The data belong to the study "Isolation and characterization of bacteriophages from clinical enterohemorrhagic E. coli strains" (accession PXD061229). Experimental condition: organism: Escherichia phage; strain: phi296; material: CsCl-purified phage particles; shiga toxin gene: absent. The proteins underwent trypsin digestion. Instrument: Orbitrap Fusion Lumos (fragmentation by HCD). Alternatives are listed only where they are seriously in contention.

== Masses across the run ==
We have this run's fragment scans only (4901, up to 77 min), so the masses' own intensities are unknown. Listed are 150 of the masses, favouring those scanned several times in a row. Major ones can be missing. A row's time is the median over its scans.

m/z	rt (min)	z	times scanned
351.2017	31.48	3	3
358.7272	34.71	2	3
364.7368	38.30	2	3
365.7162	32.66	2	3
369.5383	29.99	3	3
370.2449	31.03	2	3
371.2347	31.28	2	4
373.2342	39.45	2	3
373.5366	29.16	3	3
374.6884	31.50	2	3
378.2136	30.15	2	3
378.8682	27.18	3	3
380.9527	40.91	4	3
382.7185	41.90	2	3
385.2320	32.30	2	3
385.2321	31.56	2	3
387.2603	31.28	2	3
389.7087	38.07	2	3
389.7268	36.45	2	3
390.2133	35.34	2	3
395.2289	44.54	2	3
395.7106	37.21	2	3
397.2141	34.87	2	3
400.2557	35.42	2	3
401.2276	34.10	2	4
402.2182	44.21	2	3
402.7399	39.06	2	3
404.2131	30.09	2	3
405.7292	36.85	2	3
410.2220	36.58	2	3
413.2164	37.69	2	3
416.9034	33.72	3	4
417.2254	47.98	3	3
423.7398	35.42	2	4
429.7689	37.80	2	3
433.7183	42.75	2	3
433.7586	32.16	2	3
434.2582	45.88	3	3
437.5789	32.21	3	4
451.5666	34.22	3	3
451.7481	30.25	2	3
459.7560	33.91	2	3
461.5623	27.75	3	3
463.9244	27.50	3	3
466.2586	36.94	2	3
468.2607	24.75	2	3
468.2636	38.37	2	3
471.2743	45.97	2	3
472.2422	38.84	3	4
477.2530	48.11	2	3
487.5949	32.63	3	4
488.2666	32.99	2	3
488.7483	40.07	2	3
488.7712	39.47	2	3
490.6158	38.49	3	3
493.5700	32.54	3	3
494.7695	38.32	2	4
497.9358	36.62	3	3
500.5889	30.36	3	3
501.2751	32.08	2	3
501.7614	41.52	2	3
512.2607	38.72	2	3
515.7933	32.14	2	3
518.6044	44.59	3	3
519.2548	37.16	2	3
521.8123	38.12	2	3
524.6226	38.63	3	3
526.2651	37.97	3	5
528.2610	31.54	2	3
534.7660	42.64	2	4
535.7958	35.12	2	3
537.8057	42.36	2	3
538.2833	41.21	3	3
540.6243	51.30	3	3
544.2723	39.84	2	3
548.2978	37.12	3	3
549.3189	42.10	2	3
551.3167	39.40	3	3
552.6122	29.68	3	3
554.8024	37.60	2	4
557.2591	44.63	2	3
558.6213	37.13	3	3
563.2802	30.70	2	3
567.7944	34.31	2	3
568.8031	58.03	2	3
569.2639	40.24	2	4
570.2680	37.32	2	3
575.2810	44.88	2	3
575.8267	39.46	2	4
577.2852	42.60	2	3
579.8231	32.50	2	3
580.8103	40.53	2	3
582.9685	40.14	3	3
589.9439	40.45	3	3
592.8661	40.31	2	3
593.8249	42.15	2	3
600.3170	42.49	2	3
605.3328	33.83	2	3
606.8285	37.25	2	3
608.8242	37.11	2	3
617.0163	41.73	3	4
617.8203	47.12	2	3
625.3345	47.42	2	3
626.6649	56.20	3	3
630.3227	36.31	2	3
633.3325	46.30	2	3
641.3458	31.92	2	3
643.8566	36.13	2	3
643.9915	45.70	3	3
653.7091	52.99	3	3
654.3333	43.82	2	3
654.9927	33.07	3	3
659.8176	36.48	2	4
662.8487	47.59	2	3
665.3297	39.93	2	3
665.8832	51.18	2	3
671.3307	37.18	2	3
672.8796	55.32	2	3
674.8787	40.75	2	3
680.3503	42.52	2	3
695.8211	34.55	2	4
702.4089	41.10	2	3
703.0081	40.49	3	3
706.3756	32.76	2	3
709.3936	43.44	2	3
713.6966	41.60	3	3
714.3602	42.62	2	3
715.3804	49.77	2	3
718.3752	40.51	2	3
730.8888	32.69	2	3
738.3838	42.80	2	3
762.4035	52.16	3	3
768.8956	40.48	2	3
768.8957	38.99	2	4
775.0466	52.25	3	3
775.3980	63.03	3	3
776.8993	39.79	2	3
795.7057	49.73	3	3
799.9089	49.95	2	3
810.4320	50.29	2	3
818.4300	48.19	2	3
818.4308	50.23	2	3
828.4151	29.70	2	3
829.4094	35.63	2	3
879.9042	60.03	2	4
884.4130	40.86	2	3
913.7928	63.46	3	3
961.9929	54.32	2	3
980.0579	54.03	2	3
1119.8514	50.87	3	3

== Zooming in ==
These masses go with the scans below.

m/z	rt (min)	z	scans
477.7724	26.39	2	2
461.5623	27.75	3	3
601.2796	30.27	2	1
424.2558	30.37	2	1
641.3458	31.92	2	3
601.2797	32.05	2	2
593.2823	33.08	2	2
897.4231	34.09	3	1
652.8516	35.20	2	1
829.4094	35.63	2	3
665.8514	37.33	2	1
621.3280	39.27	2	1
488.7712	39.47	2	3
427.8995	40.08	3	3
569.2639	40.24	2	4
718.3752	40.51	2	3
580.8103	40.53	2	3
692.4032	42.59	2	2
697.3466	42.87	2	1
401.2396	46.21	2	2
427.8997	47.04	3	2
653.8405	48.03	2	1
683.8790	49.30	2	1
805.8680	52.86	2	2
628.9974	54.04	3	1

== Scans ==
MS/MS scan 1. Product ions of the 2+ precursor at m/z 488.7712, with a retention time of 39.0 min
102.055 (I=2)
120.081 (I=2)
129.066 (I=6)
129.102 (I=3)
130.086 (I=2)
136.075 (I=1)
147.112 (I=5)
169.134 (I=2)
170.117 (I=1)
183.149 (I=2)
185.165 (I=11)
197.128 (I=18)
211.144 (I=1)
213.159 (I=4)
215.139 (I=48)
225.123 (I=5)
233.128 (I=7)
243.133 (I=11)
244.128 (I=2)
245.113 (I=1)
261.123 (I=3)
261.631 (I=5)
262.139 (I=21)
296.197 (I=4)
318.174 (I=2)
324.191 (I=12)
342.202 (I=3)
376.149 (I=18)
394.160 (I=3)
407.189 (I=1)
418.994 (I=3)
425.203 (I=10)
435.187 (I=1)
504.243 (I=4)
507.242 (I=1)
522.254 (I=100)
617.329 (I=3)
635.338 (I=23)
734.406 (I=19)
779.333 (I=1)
Ranked matches:
1) EIVLPYDK (confidence 99%)
Explained peaks:
m/z 522.254: y4
m/z 215.139: a2
m/z 635.338: y5
m/z 262.139: y2
m/z 734.406: y6
m/z 376.149: internal-PYD
m/z 324.191: b3-H2O
m/z 185.165: internal-IV-CO
m/z 243.133: b2
m/z 425.203: y3
m/z 233.128: internal-PY-CO
m/z 225.123: b2-H2O
m/z 147.112: y1
m/z 261.631: y4++
m/z 213.159: internal-IV
m/z 504.243: y4-H2O
m/z 617.329: y5-H2O
m/z 261.123: internal-PY
m/z 129.102: y1-H2O
m/z 342.202: b3
m/z 102.055: a1
m/z 130.086: y1-NH3
m/z 183.149: internal-LP-CO
m/z 244.128: y2-H2O
m/z 318.174: y5++
m/z 136.075: imm Y
m/z 245.113: y2-NH3
m/z 211.144: internal-LP
m/z 407.189: y3-H2O

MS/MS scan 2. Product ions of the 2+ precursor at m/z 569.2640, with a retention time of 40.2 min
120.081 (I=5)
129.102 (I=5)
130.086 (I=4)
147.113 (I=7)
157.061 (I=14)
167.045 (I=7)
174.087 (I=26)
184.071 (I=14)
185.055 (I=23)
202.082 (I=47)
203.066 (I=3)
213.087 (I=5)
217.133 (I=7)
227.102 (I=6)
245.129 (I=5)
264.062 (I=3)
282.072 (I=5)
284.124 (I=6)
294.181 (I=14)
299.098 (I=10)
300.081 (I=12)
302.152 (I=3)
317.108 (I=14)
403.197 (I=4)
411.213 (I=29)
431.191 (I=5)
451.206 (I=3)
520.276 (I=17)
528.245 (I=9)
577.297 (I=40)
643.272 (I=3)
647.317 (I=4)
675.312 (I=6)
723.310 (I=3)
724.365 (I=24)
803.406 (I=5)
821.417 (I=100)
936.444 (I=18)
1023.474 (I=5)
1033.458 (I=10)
Ranked matches:
1) NSDPFGPEFK (confidence 99%)
Explained peaks:
m/z 821.417: y7
m/z 202.082: b2
m/z 577.297: y5
m/z 411.213: y7++
m/z 174.087: a2
m/z 724.365: y6
m/z 185.055: b2-NH3
m/z 936.444: y8
m/z 520.276: y4
m/z 184.071: b2-H2O
m/z 294.181: y2
m/z 317.108: b3
m/z 300.081: b3-NH3
m/z 299.098: b3-H2O
m/z 528.245: internal-PFGPE
m/z 217.133: internal-PF-CO
m/z 147.113: y1
m/z 284.124: internal-GPE
m/z 675.312: internal-PFGPEF
m/z 227.102: internal-PE
m/z 120.081: imm F
m/z 431.191: internal-FGPE
m/z 129.102: y1-H2O
m/z 803.406: y7-H2O
m/z 213.087: internal-DP
m/z 245.129: internal-PF
m/z 1023.474: y9
m/z 130.086: y1-NH3
m/z 302.152: internal-PFG
m/z 203.066: internal-SD

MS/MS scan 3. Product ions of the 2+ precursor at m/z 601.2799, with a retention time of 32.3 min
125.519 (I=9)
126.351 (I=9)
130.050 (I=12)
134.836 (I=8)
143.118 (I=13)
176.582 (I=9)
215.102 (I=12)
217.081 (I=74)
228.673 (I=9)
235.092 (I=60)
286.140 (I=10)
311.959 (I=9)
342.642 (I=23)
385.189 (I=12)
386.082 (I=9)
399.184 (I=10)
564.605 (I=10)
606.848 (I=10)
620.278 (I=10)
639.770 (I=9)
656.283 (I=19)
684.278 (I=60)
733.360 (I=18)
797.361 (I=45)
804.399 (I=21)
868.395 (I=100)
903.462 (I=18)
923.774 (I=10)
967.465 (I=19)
Ranked matches:
1) M(ox)QDHGVIAVDT (confidence 75%)
Explained peaks:
m/z 868.395: b8
m/z 217.081: y2-H2O
m/z 684.278: b6
m/z 235.092: y2
m/z 797.361: b7
m/z 342.642: b6++
m/z 804.399: b8-CH4SO
m/z 656.283: a6
m/z 967.465: b9
m/z 903.462: b9-CH4SO
m/z 733.360: b7-CH4SO
m/z 215.102: internal-VD
m/z 399.184: b7++
m/z 286.140: internal-AVD
m/z 620.278: b6-CH4SO

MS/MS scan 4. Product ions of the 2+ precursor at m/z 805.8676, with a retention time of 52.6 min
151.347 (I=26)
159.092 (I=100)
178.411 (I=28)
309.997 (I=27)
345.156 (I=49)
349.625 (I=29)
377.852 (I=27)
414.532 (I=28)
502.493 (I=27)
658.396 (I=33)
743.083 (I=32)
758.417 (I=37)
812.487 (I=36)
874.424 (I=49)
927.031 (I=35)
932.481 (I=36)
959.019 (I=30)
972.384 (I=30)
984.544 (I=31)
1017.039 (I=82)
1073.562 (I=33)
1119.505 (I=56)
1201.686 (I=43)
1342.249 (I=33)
Ranked matches:
1) TGWFNMGDLEGQQK (confidence 60%)
Explained peaks:
m/z 159.092: imm W
m/z 1119.505: y10
m/z 874.424: y8
m/z 345.156: b3

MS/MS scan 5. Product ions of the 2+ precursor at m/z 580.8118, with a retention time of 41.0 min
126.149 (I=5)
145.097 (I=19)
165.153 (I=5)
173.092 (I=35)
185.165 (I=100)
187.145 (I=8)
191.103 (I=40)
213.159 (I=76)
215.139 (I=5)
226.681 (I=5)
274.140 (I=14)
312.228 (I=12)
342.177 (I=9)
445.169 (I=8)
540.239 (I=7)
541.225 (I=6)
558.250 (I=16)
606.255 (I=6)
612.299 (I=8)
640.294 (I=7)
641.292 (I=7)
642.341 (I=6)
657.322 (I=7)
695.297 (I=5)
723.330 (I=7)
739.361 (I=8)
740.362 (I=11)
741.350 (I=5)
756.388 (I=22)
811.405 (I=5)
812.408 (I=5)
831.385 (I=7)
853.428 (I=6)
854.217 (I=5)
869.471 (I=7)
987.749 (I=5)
Ranked matches:
1) VLVSENNLTAT (confidence 99%)
Explained peaks:
m/z 185.165: a2
m/z 213.159: b2
m/z 191.103: y2
m/z 173.092: y2-H2O
m/z 756.388: b7
m/z 274.140: y3-H2O
m/z 312.228: b3
m/z 342.177: internal-NNL
m/z 187.145: internal-LT-CO
m/z 739.361: b7-NH3
m/z 445.169: internal-SENN
m/z 831.385: y8-H2O
m/z 869.471: b8
m/z 642.341: b6
m/z 215.139: internal-LT

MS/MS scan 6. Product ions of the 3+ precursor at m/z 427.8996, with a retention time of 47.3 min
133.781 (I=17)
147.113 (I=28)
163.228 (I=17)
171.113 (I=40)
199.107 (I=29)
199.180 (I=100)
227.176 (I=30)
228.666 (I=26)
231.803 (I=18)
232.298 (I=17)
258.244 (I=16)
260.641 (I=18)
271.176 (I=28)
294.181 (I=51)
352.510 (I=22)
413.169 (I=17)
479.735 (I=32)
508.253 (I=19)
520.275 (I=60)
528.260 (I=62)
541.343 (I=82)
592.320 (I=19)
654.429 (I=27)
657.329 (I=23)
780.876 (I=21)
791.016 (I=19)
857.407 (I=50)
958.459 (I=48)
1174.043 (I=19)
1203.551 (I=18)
Ranked matches:
1) ILPTAEHPEFK (confidence 99%)
Explained peaks:
m/z 199.180: a2
m/z 528.260: y9++
m/z 520.275: y4
m/z 294.181: y2
m/z 857.407: y7
m/z 958.459: y8
m/z 171.113: internal-PT-CO
m/z 479.735: y8++
m/z 227.176: b2
m/z 199.107: internal-PT
m/z 147.113: y1
m/z 657.329: y5
m/z 352.510: y9+++
m/z 260.641: y4++

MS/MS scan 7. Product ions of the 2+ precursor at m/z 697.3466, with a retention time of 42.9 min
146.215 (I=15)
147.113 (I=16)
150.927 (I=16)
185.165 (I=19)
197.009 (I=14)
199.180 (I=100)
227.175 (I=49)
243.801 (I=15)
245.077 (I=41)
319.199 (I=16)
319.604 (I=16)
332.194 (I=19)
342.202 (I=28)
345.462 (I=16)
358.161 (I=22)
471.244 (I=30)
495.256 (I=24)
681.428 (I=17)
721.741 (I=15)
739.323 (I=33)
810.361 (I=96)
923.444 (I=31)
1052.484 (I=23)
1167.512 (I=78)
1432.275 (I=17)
Ranked matches:
1) ILDEIADEYQGK (confidence 99%)
Explained peaks:
m/z 199.180: a2
m/z 810.361: y7
m/z 1167.512: y10
m/z 227.175: b2
m/z 245.077: internal-DE
m/z 739.323: y6
m/z 923.444: y8
m/z 471.244: b4
m/z 342.202: b3
m/z 495.256: y4
m/z 1052.484: y9
m/z 358.161: internal-LDE
m/z 332.194: y3
m/z 147.113: y1

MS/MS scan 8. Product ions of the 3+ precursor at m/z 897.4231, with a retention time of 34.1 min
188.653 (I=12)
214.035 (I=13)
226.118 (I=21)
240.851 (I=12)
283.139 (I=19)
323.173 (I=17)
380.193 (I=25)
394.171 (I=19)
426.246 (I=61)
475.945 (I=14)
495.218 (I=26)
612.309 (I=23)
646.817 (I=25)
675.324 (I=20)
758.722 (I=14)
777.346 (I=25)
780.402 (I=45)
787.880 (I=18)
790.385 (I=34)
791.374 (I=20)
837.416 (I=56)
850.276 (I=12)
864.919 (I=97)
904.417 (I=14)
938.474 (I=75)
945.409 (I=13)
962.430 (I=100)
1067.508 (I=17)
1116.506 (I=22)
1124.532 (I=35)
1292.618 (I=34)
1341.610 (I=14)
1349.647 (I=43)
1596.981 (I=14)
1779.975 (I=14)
Ranked matches:
1) GDPGPAGPQGQPGPQGPAGETGPAGEPGPR (confidence 90%)
Explained peaks:
m/z 962.430: b11
m/z 864.919: y19++
m/z 938.474: y10
m/z 426.246: y4
m/z 837.416: y9
m/z 780.402: y8
m/z 1349.647: y15
m/z 1124.532: y12
m/z 1292.618: y14
m/z 495.218: b6
m/z 646.817: y14++
m/z 777.346: b9
m/z 380.193: internal-QPGP
m/z 612.309: y6
m/z 1116.506: b13
m/z 226.118: internal-PQ
m/z 675.324: y15++
m/z 283.139: internal-GPQ
m/z 787.880: y17++
m/z 323.173: internal-PGPA
m/z 1067.508: y11
m/z 1341.610: b15
m/z 945.409: b11-NH3

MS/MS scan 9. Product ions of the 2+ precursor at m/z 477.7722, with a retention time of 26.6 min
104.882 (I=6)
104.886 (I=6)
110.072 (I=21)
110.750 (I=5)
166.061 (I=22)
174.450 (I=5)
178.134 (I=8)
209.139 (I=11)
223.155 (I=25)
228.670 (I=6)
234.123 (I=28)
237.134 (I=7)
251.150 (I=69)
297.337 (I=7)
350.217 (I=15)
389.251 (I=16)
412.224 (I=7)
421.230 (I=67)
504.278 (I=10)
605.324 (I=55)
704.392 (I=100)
Ranked matches:
1) LHVTDITR (confidence 99%)
Explained peaks:
m/z 704.392: y6
m/z 251.150: b2
m/z 421.230: y7++
m/z 605.324: y5
m/z 223.155: a2
m/z 110.072: imm H
m/z 389.251: y3
m/z 350.217: b3
m/z 209.139: internal-HV-CO
m/z 504.278: y4
m/z 412.224: y7-H2O++
m/z 237.134: internal-HV

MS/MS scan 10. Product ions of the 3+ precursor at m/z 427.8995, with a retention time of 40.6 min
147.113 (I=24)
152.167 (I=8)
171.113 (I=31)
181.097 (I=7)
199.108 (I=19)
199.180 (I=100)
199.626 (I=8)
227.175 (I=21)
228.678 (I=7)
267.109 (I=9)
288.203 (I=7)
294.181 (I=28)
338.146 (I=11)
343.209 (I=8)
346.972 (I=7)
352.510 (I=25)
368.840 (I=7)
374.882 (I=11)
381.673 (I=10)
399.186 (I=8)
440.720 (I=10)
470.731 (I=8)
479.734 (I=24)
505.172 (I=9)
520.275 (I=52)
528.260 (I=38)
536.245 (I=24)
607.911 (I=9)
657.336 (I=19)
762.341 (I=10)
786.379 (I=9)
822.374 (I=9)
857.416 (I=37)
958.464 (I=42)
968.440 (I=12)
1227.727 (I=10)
The same precursor as scan 6, but 7 min earlier. Shared peaks include that scan's y2, y4, y5, y7, y8, y8++, y9++ and y9+++.
Ranked matches:
1) ILPTAEHPEFK (confidence 99%)
Explained peaks:
m/z 199.180: a2
m/z 520.275: y4
m/z 958.464: y8
m/z 528.260: y9++
m/z 857.416: y7
m/z 171.113: internal-PT-CO
m/z 294.181: y2
m/z 352.510: y9+++
m/z 479.734: y8++
m/z 536.245: internal-PTAEH
m/z 147.113: y1
m/z 227.175: b2
m/z 199.108: internal-PT
m/z 657.336: y5
m/z 338.146: internal-AEH
m/z 786.379: y6
m/z 267.109: internal-EH
m/z 399.186: internal-PTAE
m/z 470.731: y8-H2O++
m/z 181.097: internal-PT-H2O

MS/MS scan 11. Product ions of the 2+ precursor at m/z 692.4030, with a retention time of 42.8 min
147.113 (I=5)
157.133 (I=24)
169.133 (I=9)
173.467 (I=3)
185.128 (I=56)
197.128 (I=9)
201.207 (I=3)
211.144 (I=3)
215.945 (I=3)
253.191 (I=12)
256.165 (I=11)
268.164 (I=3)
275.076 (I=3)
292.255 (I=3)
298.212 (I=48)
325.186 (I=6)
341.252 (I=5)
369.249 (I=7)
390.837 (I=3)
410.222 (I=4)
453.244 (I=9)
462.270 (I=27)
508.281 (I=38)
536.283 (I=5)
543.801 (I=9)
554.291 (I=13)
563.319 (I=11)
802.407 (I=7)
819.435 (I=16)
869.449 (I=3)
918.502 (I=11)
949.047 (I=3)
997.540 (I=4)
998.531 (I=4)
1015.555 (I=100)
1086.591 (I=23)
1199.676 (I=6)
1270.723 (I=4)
Ranked matches:
1) IALAPVQQTPAFK (confidence 99%)
Explained peaks:
m/z 1015.555: y9
m/z 185.128: b2
m/z 298.212: b3
m/z 508.281: y9++
m/z 462.270: y4
m/z 157.133: a2
m/z 1086.591: y10
m/z 819.435: y7
m/z 554.291: internal-PVQQT
m/z 256.165: internal-ALA
m/z 918.502: y8
m/z 563.319: y5
m/z 169.133: internal-PV-CO
m/z 543.801: y10++
m/z 197.128: internal-PV
m/z 453.244: internal-PVQQ
m/z 802.407: y7-NH3
m/z 369.249: b4
m/z 325.186: internal-PVQ
m/z 1199.676: y11
m/z 341.252: a4
m/z 147.113: y1
m/z 997.540: y9-H2O
m/z 1270.723: y12
m/z 410.222: y7++
m/z 998.531: y9-NH3
m/z 268.164: internal-APV

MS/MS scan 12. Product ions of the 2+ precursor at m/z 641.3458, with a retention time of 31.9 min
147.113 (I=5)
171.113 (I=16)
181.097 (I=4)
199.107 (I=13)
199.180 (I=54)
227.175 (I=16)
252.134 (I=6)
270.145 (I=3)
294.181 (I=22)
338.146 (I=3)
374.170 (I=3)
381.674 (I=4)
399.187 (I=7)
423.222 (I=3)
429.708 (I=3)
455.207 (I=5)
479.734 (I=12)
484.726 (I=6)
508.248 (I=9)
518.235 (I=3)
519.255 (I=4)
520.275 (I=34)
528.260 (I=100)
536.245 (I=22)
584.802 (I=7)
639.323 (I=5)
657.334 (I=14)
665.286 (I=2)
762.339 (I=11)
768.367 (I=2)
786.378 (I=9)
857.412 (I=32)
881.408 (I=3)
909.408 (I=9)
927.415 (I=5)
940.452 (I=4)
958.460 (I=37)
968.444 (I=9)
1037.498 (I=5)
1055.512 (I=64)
Same neutral mass as scan 6, at another charge, but 15 min earlier. Shared peaks include that scan's y1, y2, y4, y5, y7, y8, y8++ and y9++.
Ranked matches:
1) ILPTAEHPEFK (confidence 99%)
Explained peaks:
m/z 528.260: y9++
m/z 1055.512: y9
m/z 199.180: a2
m/z 958.460: y8
m/z 520.275: y4
m/z 857.412: y7
m/z 536.245: internal-PTAEH
m/z 294.181: y2
m/z 171.113: internal-PT-CO
m/z 227.175: b2
m/z 657.334: y5
m/z 199.107: internal-PT
m/z 479.734: y8++
m/z 786.378: y6
m/z 584.802: y10++
m/z 399.187: internal-PTAE
m/z 252.134: internal-PTA-H2O
m/z 1037.498: y9-H2O
m/z 147.113: y1
m/z 639.323: y5-H2O
m/z 519.255: y9-H2O++
m/z 181.097: internal-PT-H2O
m/z 940.452: y8-H2O
m/z 338.146: internal-AEH
m/z 423.222: y3
m/z 374.170: internal-PEF
m/z 270.145: internal-PTA
m/z 768.367: y6-H2O

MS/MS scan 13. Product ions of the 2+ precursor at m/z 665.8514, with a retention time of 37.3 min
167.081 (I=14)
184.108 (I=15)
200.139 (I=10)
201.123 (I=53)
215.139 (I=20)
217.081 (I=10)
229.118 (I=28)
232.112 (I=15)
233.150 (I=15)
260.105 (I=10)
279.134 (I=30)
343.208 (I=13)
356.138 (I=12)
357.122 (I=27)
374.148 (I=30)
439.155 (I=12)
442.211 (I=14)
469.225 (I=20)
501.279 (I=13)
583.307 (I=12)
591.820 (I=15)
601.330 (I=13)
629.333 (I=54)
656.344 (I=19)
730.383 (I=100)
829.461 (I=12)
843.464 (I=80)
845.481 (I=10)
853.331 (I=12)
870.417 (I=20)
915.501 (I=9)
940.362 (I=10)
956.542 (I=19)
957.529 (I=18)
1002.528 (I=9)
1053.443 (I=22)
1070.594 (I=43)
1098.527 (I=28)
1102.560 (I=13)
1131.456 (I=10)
Ranked matches:
1) QMNILTGASAPAR as its M+1 isotope (confidence 99%)
Explained peaks:
m/z 730.383: y8
m/z 843.464: y9
m/z 629.333: y7
m/z 1070.594: y11
m/z 374.148: b3
m/z 357.122: b3-NH3
m/z 469.225: b4-H2O
m/z 215.139: internal-LT
m/z 956.542: y10
m/z 656.344: prec-H2O++
m/z 232.112: a2
m/z 501.279: y5
m/z 343.208: y3
m/z 356.138: b3-H2O
m/z 260.105: b2

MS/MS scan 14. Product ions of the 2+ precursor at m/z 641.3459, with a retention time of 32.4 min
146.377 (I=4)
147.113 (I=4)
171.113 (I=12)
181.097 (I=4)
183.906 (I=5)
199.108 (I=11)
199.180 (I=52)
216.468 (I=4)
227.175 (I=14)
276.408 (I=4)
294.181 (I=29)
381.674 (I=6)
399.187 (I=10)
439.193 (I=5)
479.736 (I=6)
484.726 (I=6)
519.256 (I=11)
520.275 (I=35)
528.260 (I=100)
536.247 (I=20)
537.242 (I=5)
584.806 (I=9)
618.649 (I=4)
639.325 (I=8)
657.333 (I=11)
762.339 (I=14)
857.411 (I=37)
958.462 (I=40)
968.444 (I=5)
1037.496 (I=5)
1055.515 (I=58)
Same precursor as scan 12. The peaks in common include that scan's y4, y5, y7, y8, y8++, y9, y9++ and y10++.
Ranked matches:
1) ILPTAEHPEFK (confidence 99%)
Explained peaks:
m/z 528.260: y9++
m/z 1055.515: y9
m/z 199.180: a2
m/z 958.462: y8
m/z 857.411: y7
m/z 520.275: y4
m/z 294.181: y2
m/z 536.247: internal-PTAEH
m/z 227.175: b2
m/z 171.113: internal-PT-CO
m/z 519.256: y9-H2O++
m/z 657.333: y5
m/z 199.108: internal-PT
m/z 399.187: internal-PTAE
m/z 584.806: y10++
m/z 639.325: y5-H2O
m/z 479.736: y8++
m/z 1037.496: y9-H2O
m/z 439.193: internal-TAEH
m/z 147.113: y1
m/z 181.097: internal-PT-H2O

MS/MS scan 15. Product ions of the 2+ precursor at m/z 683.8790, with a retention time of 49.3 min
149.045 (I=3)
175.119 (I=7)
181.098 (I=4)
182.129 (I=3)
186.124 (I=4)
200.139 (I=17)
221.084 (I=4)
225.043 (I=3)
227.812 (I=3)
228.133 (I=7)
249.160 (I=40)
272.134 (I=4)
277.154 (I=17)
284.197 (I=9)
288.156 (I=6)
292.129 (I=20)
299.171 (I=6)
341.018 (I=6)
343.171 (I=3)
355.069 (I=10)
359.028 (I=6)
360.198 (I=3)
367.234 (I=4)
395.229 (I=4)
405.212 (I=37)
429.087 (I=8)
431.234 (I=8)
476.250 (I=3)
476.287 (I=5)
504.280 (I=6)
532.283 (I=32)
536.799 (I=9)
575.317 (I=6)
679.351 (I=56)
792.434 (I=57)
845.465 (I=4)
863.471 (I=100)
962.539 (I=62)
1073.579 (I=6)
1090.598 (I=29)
Ranked matches:
1) LYQVALFTAANR (confidence 99%)
Explained peaks:
m/z 863.471: y8
m/z 962.539: y9
m/z 792.434: y7
m/z 679.351: y6
m/z 249.160: a2
m/z 405.212: b3
m/z 532.283: y5
m/z 1090.598: y10
m/z 292.129: internal-YQ
m/z 200.139: internal-QV-CO
m/z 277.154: b2
m/z 536.799: y10-H2O++
m/z 284.197: internal-VAL
m/z 431.234: y4
m/z 175.119: y1
m/z 228.133: internal-QV
m/z 299.171: internal-QVA
m/z 504.280: b4
m/z 575.317: b5
m/z 1073.579: y10-NH3
m/z 476.287: a4
m/z 845.465: y8-H2O
m/z 272.134: y2-NH3
m/z 360.198: y3
m/z 343.171: y3-NH3

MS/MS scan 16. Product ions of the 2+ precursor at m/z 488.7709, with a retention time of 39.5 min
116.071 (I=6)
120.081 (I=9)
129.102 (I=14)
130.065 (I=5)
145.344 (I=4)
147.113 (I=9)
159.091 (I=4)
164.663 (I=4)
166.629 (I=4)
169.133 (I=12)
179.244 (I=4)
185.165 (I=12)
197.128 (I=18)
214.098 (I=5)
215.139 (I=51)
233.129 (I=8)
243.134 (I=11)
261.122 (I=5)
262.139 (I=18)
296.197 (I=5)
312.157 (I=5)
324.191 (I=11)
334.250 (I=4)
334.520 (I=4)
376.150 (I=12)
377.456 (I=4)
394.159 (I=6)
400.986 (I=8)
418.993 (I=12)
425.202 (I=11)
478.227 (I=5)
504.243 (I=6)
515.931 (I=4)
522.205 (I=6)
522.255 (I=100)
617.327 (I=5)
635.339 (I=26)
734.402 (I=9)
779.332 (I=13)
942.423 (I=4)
Same precursor as scan 1. Recurring here: that scan's b2, y1, y2, y3, y4, y5 and y6.
Ranked matches:
1) EIVLPYDK (confidence 99%)
Explained peaks:
m/z 522.255: y4
m/z 215.139: a2
m/z 635.339: y5
m/z 262.139: y2
m/z 129.102: y1-H2O
m/z 376.150: internal-PYD
m/z 324.191: b3-H2O
m/z 425.202: y3
m/z 243.134: b2
m/z 147.113: y1
m/z 734.402: y6
m/z 233.129: internal-PY-CO
m/z 504.243: y4-H2O
m/z 617.327: y5-H2O
m/z 261.122: internal-PY

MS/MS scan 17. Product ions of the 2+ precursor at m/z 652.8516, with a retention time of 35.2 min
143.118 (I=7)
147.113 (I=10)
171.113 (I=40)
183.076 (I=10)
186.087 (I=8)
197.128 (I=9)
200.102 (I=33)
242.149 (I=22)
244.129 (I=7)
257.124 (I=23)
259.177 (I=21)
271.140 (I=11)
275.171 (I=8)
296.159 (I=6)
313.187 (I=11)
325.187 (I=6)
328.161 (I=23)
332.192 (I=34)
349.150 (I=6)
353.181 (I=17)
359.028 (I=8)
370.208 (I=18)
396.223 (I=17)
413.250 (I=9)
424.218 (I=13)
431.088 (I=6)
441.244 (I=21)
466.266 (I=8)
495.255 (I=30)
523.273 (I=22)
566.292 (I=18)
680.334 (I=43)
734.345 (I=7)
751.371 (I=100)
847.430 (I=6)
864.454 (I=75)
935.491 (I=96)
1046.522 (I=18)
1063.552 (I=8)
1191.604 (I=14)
Ranked matches:
1) LGAQALANAYGQK (confidence 99%)
Explained peaks:
m/z 751.371: y7
m/z 935.491: y9
m/z 864.454: y8
m/z 680.334: y6
m/z 171.113: b2
m/z 332.192: y3
m/z 200.102: internal-AQ
m/z 495.255: y4
m/z 328.161: internal-GAQA
m/z 257.124: internal-GAQ
m/z 242.149: b3
m/z 441.244: b5
m/z 566.292: y5
m/z 370.208: b4
m/z 1046.522: y10-NH3
m/z 353.181: b4-NH3
m/z 1191.604: y12
m/z 424.218: b5-NH3
m/z 271.140: internal-AQA
m/z 313.187: internal-QAL
m/z 147.113: y1
m/z 413.250: a5
m/z 186.087: internal-AN
m/z 1063.552: y10
m/z 275.171: y2
m/z 143.118: a2
m/z 734.345: y7-NH3
m/z 349.150: internal-NAY
m/z 847.430: y8-NH3

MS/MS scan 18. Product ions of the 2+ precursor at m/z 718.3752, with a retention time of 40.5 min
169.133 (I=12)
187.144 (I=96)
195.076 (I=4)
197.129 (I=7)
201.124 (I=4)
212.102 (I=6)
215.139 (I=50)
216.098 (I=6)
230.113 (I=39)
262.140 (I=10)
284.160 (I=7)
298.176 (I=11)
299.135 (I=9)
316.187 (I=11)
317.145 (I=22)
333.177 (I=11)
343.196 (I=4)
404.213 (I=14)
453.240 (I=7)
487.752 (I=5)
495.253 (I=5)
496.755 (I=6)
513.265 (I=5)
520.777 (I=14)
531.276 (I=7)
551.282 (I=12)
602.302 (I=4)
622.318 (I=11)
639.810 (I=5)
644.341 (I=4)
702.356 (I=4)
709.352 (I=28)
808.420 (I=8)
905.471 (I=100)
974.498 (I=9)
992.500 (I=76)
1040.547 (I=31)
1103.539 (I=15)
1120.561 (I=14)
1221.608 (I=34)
Ranked matches:
1) TLTQSPVSAFAADK (confidence 99%)
Explained peaks:
m/z 905.471: y9
m/z 187.144: a2
m/z 992.500: y10
m/z 215.139: b2
m/z 230.113: internal-TQ
m/z 1221.608: y12
m/z 709.352: y7
m/z 317.145: internal-TQS
m/z 1103.539: y11-NH3
m/z 404.213: y4
m/z 1120.561: y11
m/z 551.282: y5
m/z 298.176: b3-H2O
m/z 333.177: y3
m/z 316.187: b3
m/z 622.318: y6
m/z 262.140: y2
m/z 299.135: internal-TQS-H2O
m/z 974.498: y10-H2O
m/z 808.420: y8
m/z 197.129: b2-H2O
m/z 531.276: b5
m/z 453.240: y9++
m/z 284.160: internal-SPV
m/z 212.102: internal-TQ-H2O
m/z 216.098: internal-QS
m/z 496.755: y10++
m/z 487.752: y10-H2O++
m/z 513.265: b5-H2O
m/z 602.302: y12-H2O++
m/z 343.196: internal-LTQ

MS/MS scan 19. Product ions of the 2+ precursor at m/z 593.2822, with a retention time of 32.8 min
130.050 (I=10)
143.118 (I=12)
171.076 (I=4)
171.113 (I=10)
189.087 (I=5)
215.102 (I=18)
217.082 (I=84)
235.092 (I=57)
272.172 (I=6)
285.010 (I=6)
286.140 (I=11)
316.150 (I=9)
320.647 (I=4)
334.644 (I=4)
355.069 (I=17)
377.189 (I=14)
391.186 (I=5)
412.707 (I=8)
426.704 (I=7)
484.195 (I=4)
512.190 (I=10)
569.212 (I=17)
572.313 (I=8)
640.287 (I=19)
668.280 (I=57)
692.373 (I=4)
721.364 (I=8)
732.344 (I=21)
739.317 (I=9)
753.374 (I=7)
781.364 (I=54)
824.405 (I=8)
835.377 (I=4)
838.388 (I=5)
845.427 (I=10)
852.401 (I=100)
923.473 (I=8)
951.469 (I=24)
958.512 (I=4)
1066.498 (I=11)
Ranked matches:
1) MQDHGVIAVDT (confidence 99%)
Explained peaks:
m/z 852.401: b8
m/z 217.082: y2-H2O
m/z 668.280: b6
m/z 235.092: y2
m/z 781.364: b7
m/z 951.469: b9
m/z 640.287: a6
m/z 215.102: internal-VD
m/z 569.212: b5
m/z 143.118: internal-AV-CO
m/z 286.140: internal-AVD
m/z 1066.498: b10
m/z 171.113: internal-AV
m/z 512.190: b4
m/z 316.150: y3-H2O
m/z 923.473: a9
m/z 824.405: a8
m/z 753.374: a7
m/z 426.704: b8++
m/z 391.186: b7++
m/z 484.195: a4
m/z 835.377: b8-NH3
m/z 334.644: b6++

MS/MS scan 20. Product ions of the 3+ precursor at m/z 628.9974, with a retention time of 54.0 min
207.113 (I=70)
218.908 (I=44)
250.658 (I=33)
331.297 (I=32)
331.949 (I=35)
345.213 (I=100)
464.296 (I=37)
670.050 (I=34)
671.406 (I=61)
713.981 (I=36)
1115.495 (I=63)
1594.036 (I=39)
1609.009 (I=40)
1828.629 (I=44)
Ranked matches:
1) AYDSLHDLAEVLNVPTK (confidence 60%)
Explained peaks:
m/z 345.213: y3
m/z 207.113: a2
m/z 1115.495: b10
m/z 671.406: y6

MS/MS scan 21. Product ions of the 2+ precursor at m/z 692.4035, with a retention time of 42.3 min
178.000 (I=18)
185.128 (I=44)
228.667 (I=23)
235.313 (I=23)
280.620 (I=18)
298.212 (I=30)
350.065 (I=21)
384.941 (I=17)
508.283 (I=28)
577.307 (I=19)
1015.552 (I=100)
Same precursor as scan 11. The peaks in common include that scan's b2, b3, y9 and y9++.
Ranked matches:
1) IALAPVQQTPAFK (confidence 85%)
Explained peaks:
m/z 1015.552: y9
m/z 185.128: b2
m/z 298.212: b3
m/z 508.283: y9++

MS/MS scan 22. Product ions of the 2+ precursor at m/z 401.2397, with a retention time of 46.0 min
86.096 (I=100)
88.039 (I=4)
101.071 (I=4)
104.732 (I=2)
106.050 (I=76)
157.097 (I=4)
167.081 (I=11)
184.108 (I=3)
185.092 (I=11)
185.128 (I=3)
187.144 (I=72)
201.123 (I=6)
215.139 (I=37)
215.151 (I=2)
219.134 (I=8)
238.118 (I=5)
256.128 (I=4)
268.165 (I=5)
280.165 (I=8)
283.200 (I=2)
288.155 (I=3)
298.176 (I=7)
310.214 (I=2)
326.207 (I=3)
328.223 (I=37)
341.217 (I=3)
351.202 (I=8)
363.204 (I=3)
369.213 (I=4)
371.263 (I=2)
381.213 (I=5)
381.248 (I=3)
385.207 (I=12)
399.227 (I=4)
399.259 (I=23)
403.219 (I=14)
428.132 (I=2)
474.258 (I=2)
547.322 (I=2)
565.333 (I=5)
Ranked matches:
1) TILAPSLS (confidence 98%)
Explained peaks:
m/z 86.096: imm L/I
m/z 106.050: y1
m/z 187.144: a2
m/z 328.223: b3
m/z 215.139: b2
m/z 399.259: b4
m/z 403.219: y4
m/z 385.207: y4-H2O
m/z 185.092: internal-PS
m/z 167.081: internal-PS-H2O
m/z 280.165: internal-PSL-H2O
m/z 219.134: y2
m/z 298.176: internal-PSL
m/z 201.123: y2-H2O
m/z 238.118: internal-APS-H2O
m/z 565.333: b6-H2O
m/z 88.039: y1-H2O
m/z 157.097: internal-PS-CO
m/z 369.213: internal-LAPS
m/z 256.128: internal-APS
m/z 185.128: internal-LA
m/z 381.248: b4-H2O
m/z 288.155: y3-H2O
m/z 371.263: a4
m/z 474.258: y5
m/z 310.214: b3-H2O

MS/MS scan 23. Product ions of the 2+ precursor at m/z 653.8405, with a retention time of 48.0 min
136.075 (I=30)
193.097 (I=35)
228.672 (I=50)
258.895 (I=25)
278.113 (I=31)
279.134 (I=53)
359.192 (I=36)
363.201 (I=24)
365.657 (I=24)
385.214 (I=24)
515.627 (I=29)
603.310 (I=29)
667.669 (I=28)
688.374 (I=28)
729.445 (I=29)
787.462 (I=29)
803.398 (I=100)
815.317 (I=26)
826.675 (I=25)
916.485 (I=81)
Ranked matches:
1) GYGLLDIANQSR (confidence 90%)
Explained peaks:
m/z 803.398: y7
m/z 916.485: y8
m/z 193.097: a2
m/z 278.113: b3
m/z 136.075: imm Y
m/z 688.374: y6

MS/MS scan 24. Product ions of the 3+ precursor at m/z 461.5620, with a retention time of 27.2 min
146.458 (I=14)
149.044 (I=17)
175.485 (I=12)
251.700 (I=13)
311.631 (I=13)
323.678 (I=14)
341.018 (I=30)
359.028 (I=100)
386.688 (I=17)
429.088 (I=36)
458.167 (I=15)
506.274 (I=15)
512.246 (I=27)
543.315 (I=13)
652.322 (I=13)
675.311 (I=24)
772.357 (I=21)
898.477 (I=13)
Ranked matches:
1) HTLATSPYSSYR (confidence 90%)
Explained peaks:
m/z 512.246: y4
m/z 675.311: y5
m/z 772.357: y6
m/z 386.688: y6++
m/z 506.274: b5-H2O

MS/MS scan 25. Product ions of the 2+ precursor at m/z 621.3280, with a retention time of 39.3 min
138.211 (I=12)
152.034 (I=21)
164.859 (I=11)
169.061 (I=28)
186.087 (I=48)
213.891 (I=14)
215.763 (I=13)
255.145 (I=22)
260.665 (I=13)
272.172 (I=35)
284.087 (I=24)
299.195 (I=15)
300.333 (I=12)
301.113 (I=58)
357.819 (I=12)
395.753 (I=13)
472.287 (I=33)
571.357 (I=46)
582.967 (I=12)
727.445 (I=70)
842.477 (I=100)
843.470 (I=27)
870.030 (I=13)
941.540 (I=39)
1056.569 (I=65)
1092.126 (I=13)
Ranked matches:
1) GQDVDGVVSLPR (confidence 99%)
Explained peaks:
m/z 842.477: y8
m/z 727.445: y7
m/z 1056.569: y10
m/z 301.113: b3
m/z 186.087: b2
m/z 571.357: y5
m/z 941.540: y9
m/z 272.172: y2
m/z 472.287: y4
m/z 169.061: b2-NH3
m/z 284.087: b3-NH3
m/z 255.145: y2-NH3

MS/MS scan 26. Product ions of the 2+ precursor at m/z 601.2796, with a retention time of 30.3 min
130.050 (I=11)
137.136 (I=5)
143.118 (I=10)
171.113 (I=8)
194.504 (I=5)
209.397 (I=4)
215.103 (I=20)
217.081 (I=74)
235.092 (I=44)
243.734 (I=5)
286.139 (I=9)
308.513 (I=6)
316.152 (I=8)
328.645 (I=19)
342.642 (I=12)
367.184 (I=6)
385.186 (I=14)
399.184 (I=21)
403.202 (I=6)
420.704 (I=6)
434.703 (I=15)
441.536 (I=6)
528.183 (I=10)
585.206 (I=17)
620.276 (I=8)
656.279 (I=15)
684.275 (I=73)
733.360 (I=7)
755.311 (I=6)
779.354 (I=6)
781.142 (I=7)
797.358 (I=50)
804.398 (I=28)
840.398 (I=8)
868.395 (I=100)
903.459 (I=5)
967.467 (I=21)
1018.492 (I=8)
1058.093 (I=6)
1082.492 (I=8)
Relative to scan 19, this peptide measures about 15.99 Da heavier. The peaks in common include that scan's y2. Moved by the same mass, divided by the ion's charge: scan 19's b4 to 528.183, b5 to 585.206, b6 to 684.275, b6++ to 342.642, b7 to 797.358.
Ranked matches:
1) M(ox)QDHGVIAVDT (confidence 98%)
Explained peaks:
m/z 868.395: b8
m/z 217.081: y2-H2O
m/z 684.275: b6
m/z 797.358: b7
m/z 235.092: y2
m/z 804.398: b8-CH4SO
m/z 967.467: b9
m/z 399.184: b7++
m/z 215.103: internal-VD
m/z 585.206: b5
m/z 434.703: b8++
m/z 656.279: a6
m/z 342.642: b6++
m/z 528.183: b4
m/z 143.118: internal-AV-CO
m/z 286.139: internal-AVD
m/z 316.152: y3-H2O
m/z 1082.492: b10
m/z 171.113: internal-AV
m/z 620.276: b6-CH4SO
m/z 840.398: a8
m/z 1018.492: b10-CH4SO
m/z 733.360: b7-CH4SO
m/z 779.354: b7-H2O

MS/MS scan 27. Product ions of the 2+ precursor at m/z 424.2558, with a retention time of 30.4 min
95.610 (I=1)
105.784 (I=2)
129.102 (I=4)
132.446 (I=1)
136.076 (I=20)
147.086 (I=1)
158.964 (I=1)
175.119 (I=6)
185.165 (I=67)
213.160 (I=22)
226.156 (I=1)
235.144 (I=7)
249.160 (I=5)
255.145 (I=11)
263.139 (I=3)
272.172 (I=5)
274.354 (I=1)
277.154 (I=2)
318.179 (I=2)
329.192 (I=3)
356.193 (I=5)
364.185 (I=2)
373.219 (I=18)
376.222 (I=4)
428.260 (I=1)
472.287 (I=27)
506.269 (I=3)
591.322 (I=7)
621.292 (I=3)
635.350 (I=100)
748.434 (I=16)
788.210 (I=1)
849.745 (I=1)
Ranked matches:
1) VLYVTPR (confidence 99%)
Explained peaks:
m/z 635.350: y5
m/z 185.165: a2
m/z 472.287: y4
m/z 213.160: b2
m/z 136.076: imm Y
m/z 373.219: y3
m/z 748.434: y6
m/z 255.145: y2-NH3
m/z 235.144: internal-YV-CO
m/z 175.119: y1
m/z 272.172: y2
m/z 249.160: internal-LY-CO
m/z 356.193: y3-NH3
m/z 376.222: b3
m/z 263.139: internal-YV
m/z 318.179: y5++
m/z 364.185: internal-YVT
m/z 277.154: internal-LY

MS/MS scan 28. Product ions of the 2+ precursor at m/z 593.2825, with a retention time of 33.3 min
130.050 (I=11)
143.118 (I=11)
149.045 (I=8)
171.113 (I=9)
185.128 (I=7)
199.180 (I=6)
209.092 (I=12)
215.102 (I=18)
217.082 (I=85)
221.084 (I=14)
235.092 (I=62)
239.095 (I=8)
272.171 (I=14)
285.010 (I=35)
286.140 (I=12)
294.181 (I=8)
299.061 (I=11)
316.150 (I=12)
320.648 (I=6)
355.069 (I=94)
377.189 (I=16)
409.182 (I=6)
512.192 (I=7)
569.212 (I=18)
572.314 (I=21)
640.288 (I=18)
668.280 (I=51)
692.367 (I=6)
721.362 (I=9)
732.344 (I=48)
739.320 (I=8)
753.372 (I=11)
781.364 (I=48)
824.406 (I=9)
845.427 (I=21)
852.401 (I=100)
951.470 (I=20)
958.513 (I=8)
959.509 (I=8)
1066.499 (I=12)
Same precursor as scan 19. Recurring here: that scan's b4, b5, b6, b7, b8, b9, b10 and y2.
Ranked matches:
1) MQDHGVIAVDT (confidence 99%)
Explained peaks:
m/z 852.401: b8
m/z 217.082: y2-H2O
m/z 235.092: y2
m/z 668.280: b6
m/z 781.364: b7
m/z 951.470: b9
m/z 569.212: b5
m/z 640.288: a6
m/z 215.102: internal-VD
m/z 286.140: internal-AVD
m/z 316.150: y3-H2O
m/z 1066.499: b10
m/z 753.372: a7
m/z 143.118: internal-AV-CO
m/z 824.406: a8
m/z 171.113: internal-AV
m/z 185.128: internal-IA
m/z 512.192: b4
m/z 409.182: internal-DHGV

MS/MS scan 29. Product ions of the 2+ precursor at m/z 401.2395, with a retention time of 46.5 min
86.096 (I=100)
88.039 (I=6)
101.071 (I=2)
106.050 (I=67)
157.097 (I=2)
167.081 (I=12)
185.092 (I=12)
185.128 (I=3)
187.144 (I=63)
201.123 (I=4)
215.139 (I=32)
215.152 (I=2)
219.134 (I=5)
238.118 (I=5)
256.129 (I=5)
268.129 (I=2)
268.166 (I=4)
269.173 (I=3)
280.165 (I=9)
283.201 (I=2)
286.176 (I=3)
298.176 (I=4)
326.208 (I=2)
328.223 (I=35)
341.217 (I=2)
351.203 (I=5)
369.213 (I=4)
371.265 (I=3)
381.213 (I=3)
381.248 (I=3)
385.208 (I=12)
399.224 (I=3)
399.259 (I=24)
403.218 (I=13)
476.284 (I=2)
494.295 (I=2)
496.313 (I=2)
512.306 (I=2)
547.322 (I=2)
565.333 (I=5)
Same precursor as scan 22. Shared peaks include that scan's b2, b3, b4, y1, y2 and y4.
Ranked matches:
1) TILAPSLS (confidence 99%)
Explained peaks:
m/z 86.096: imm L/I
m/z 106.050: y1
m/z 187.144: a2
m/z 328.223: b3
m/z 215.139: b2
m/z 399.259: b4
m/z 403.218: y4
m/z 167.081: internal-PS-H2O
m/z 385.208: y4-H2O
m/z 185.092: internal-PS
m/z 280.165: internal-PSL-H2O
m/z 88.039: y1-H2O
m/z 238.118: internal-APS-H2O
m/z 256.129: internal-APS
m/z 219.134: y2
m/z 565.333: b6-H2O
m/z 298.176: internal-PSL
m/z 201.123: y2-H2O
m/z 369.213: internal-LAPS
m/z 381.248: b4-H2O
m/z 371.265: a4
m/z 185.128: internal-LA
m/z 157.097: internal-PS-CO
m/z 496.313: b5

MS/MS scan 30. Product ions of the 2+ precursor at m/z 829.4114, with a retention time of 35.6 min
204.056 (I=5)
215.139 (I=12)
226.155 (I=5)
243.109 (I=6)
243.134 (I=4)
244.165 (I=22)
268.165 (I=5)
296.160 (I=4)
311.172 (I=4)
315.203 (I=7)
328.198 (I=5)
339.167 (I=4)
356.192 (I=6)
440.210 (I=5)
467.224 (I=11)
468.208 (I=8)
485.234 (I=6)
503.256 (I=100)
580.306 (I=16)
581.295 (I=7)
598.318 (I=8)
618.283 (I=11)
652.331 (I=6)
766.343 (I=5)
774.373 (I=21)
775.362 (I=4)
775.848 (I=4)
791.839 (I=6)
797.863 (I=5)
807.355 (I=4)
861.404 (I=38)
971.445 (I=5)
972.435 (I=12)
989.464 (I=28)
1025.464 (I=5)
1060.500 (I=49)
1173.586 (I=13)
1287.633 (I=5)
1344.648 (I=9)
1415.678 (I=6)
Ranked matches:
1) ELAGNLAQSGVDPSSGR (confidence 99%)
Explained peaks:
m/z 503.256: y5
m/z 1060.500: y11
m/z 861.404: y9
m/z 989.464: y10
m/z 774.373: y8
m/z 580.306: b6-H2O
m/z 1173.586: y12
m/z 215.139: a2
m/z 972.435: y10-NH3
m/z 618.283: y6
m/z 467.224: b5-H2O
m/z 1344.648: y14
m/z 468.208: b5-NH3
m/z 598.318: b6
m/z 581.295: b6-NH3
m/z 485.234: b5
m/z 1415.678: y15
m/z 652.331: b7-NH3
m/z 243.109: internal-AGN
m/z 356.192: internal-LAGN
m/z 1287.633: y13
m/z 971.445: y10-H2O
m/z 243.134: b2
m/z 296.160: b3-H2O

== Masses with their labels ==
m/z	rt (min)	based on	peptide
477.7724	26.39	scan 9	LHVTDITR
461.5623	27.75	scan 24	HTLATSPYSSYR
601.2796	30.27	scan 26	M(ox)QDHGVIAVDT
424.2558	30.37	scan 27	VLYVTPR
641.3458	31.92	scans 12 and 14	ILPTAEHPEFK
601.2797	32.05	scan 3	M(ox)QDHGVIAVDT (uncertain)
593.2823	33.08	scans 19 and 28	MQDHGVIAVDT
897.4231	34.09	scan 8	GDPGPAGPQGQPGPQGPAGETGPAGEPGPR
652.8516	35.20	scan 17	LGAQALANAYGQK
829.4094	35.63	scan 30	ELAGNLAQSGVDPSSGR
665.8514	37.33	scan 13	QMNILTGASAPAR as its M+1 isotope
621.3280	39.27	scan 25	GQDVDGVVSLPR
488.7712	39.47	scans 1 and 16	EIVLPYDK
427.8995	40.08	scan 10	ILPTAEHPEFK
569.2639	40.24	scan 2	NSDPFGPEFK
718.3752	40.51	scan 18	TLTQSPVSAFAADK
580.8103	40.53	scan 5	VLVSENNLTAT
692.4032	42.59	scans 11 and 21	IALAPVQQTPAFK
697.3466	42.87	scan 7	ILDEIADEYQGK
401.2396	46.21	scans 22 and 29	TILAPSLS
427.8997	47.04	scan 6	ILPTAEHPEFK
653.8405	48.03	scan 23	GYGLLDIANQSR
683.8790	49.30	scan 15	LYQVALFTAANR
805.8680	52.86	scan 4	TGWFNMGDLEGQQK (uncertain)
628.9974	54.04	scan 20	AYDSLHDLAEVLNVPTK (uncertain)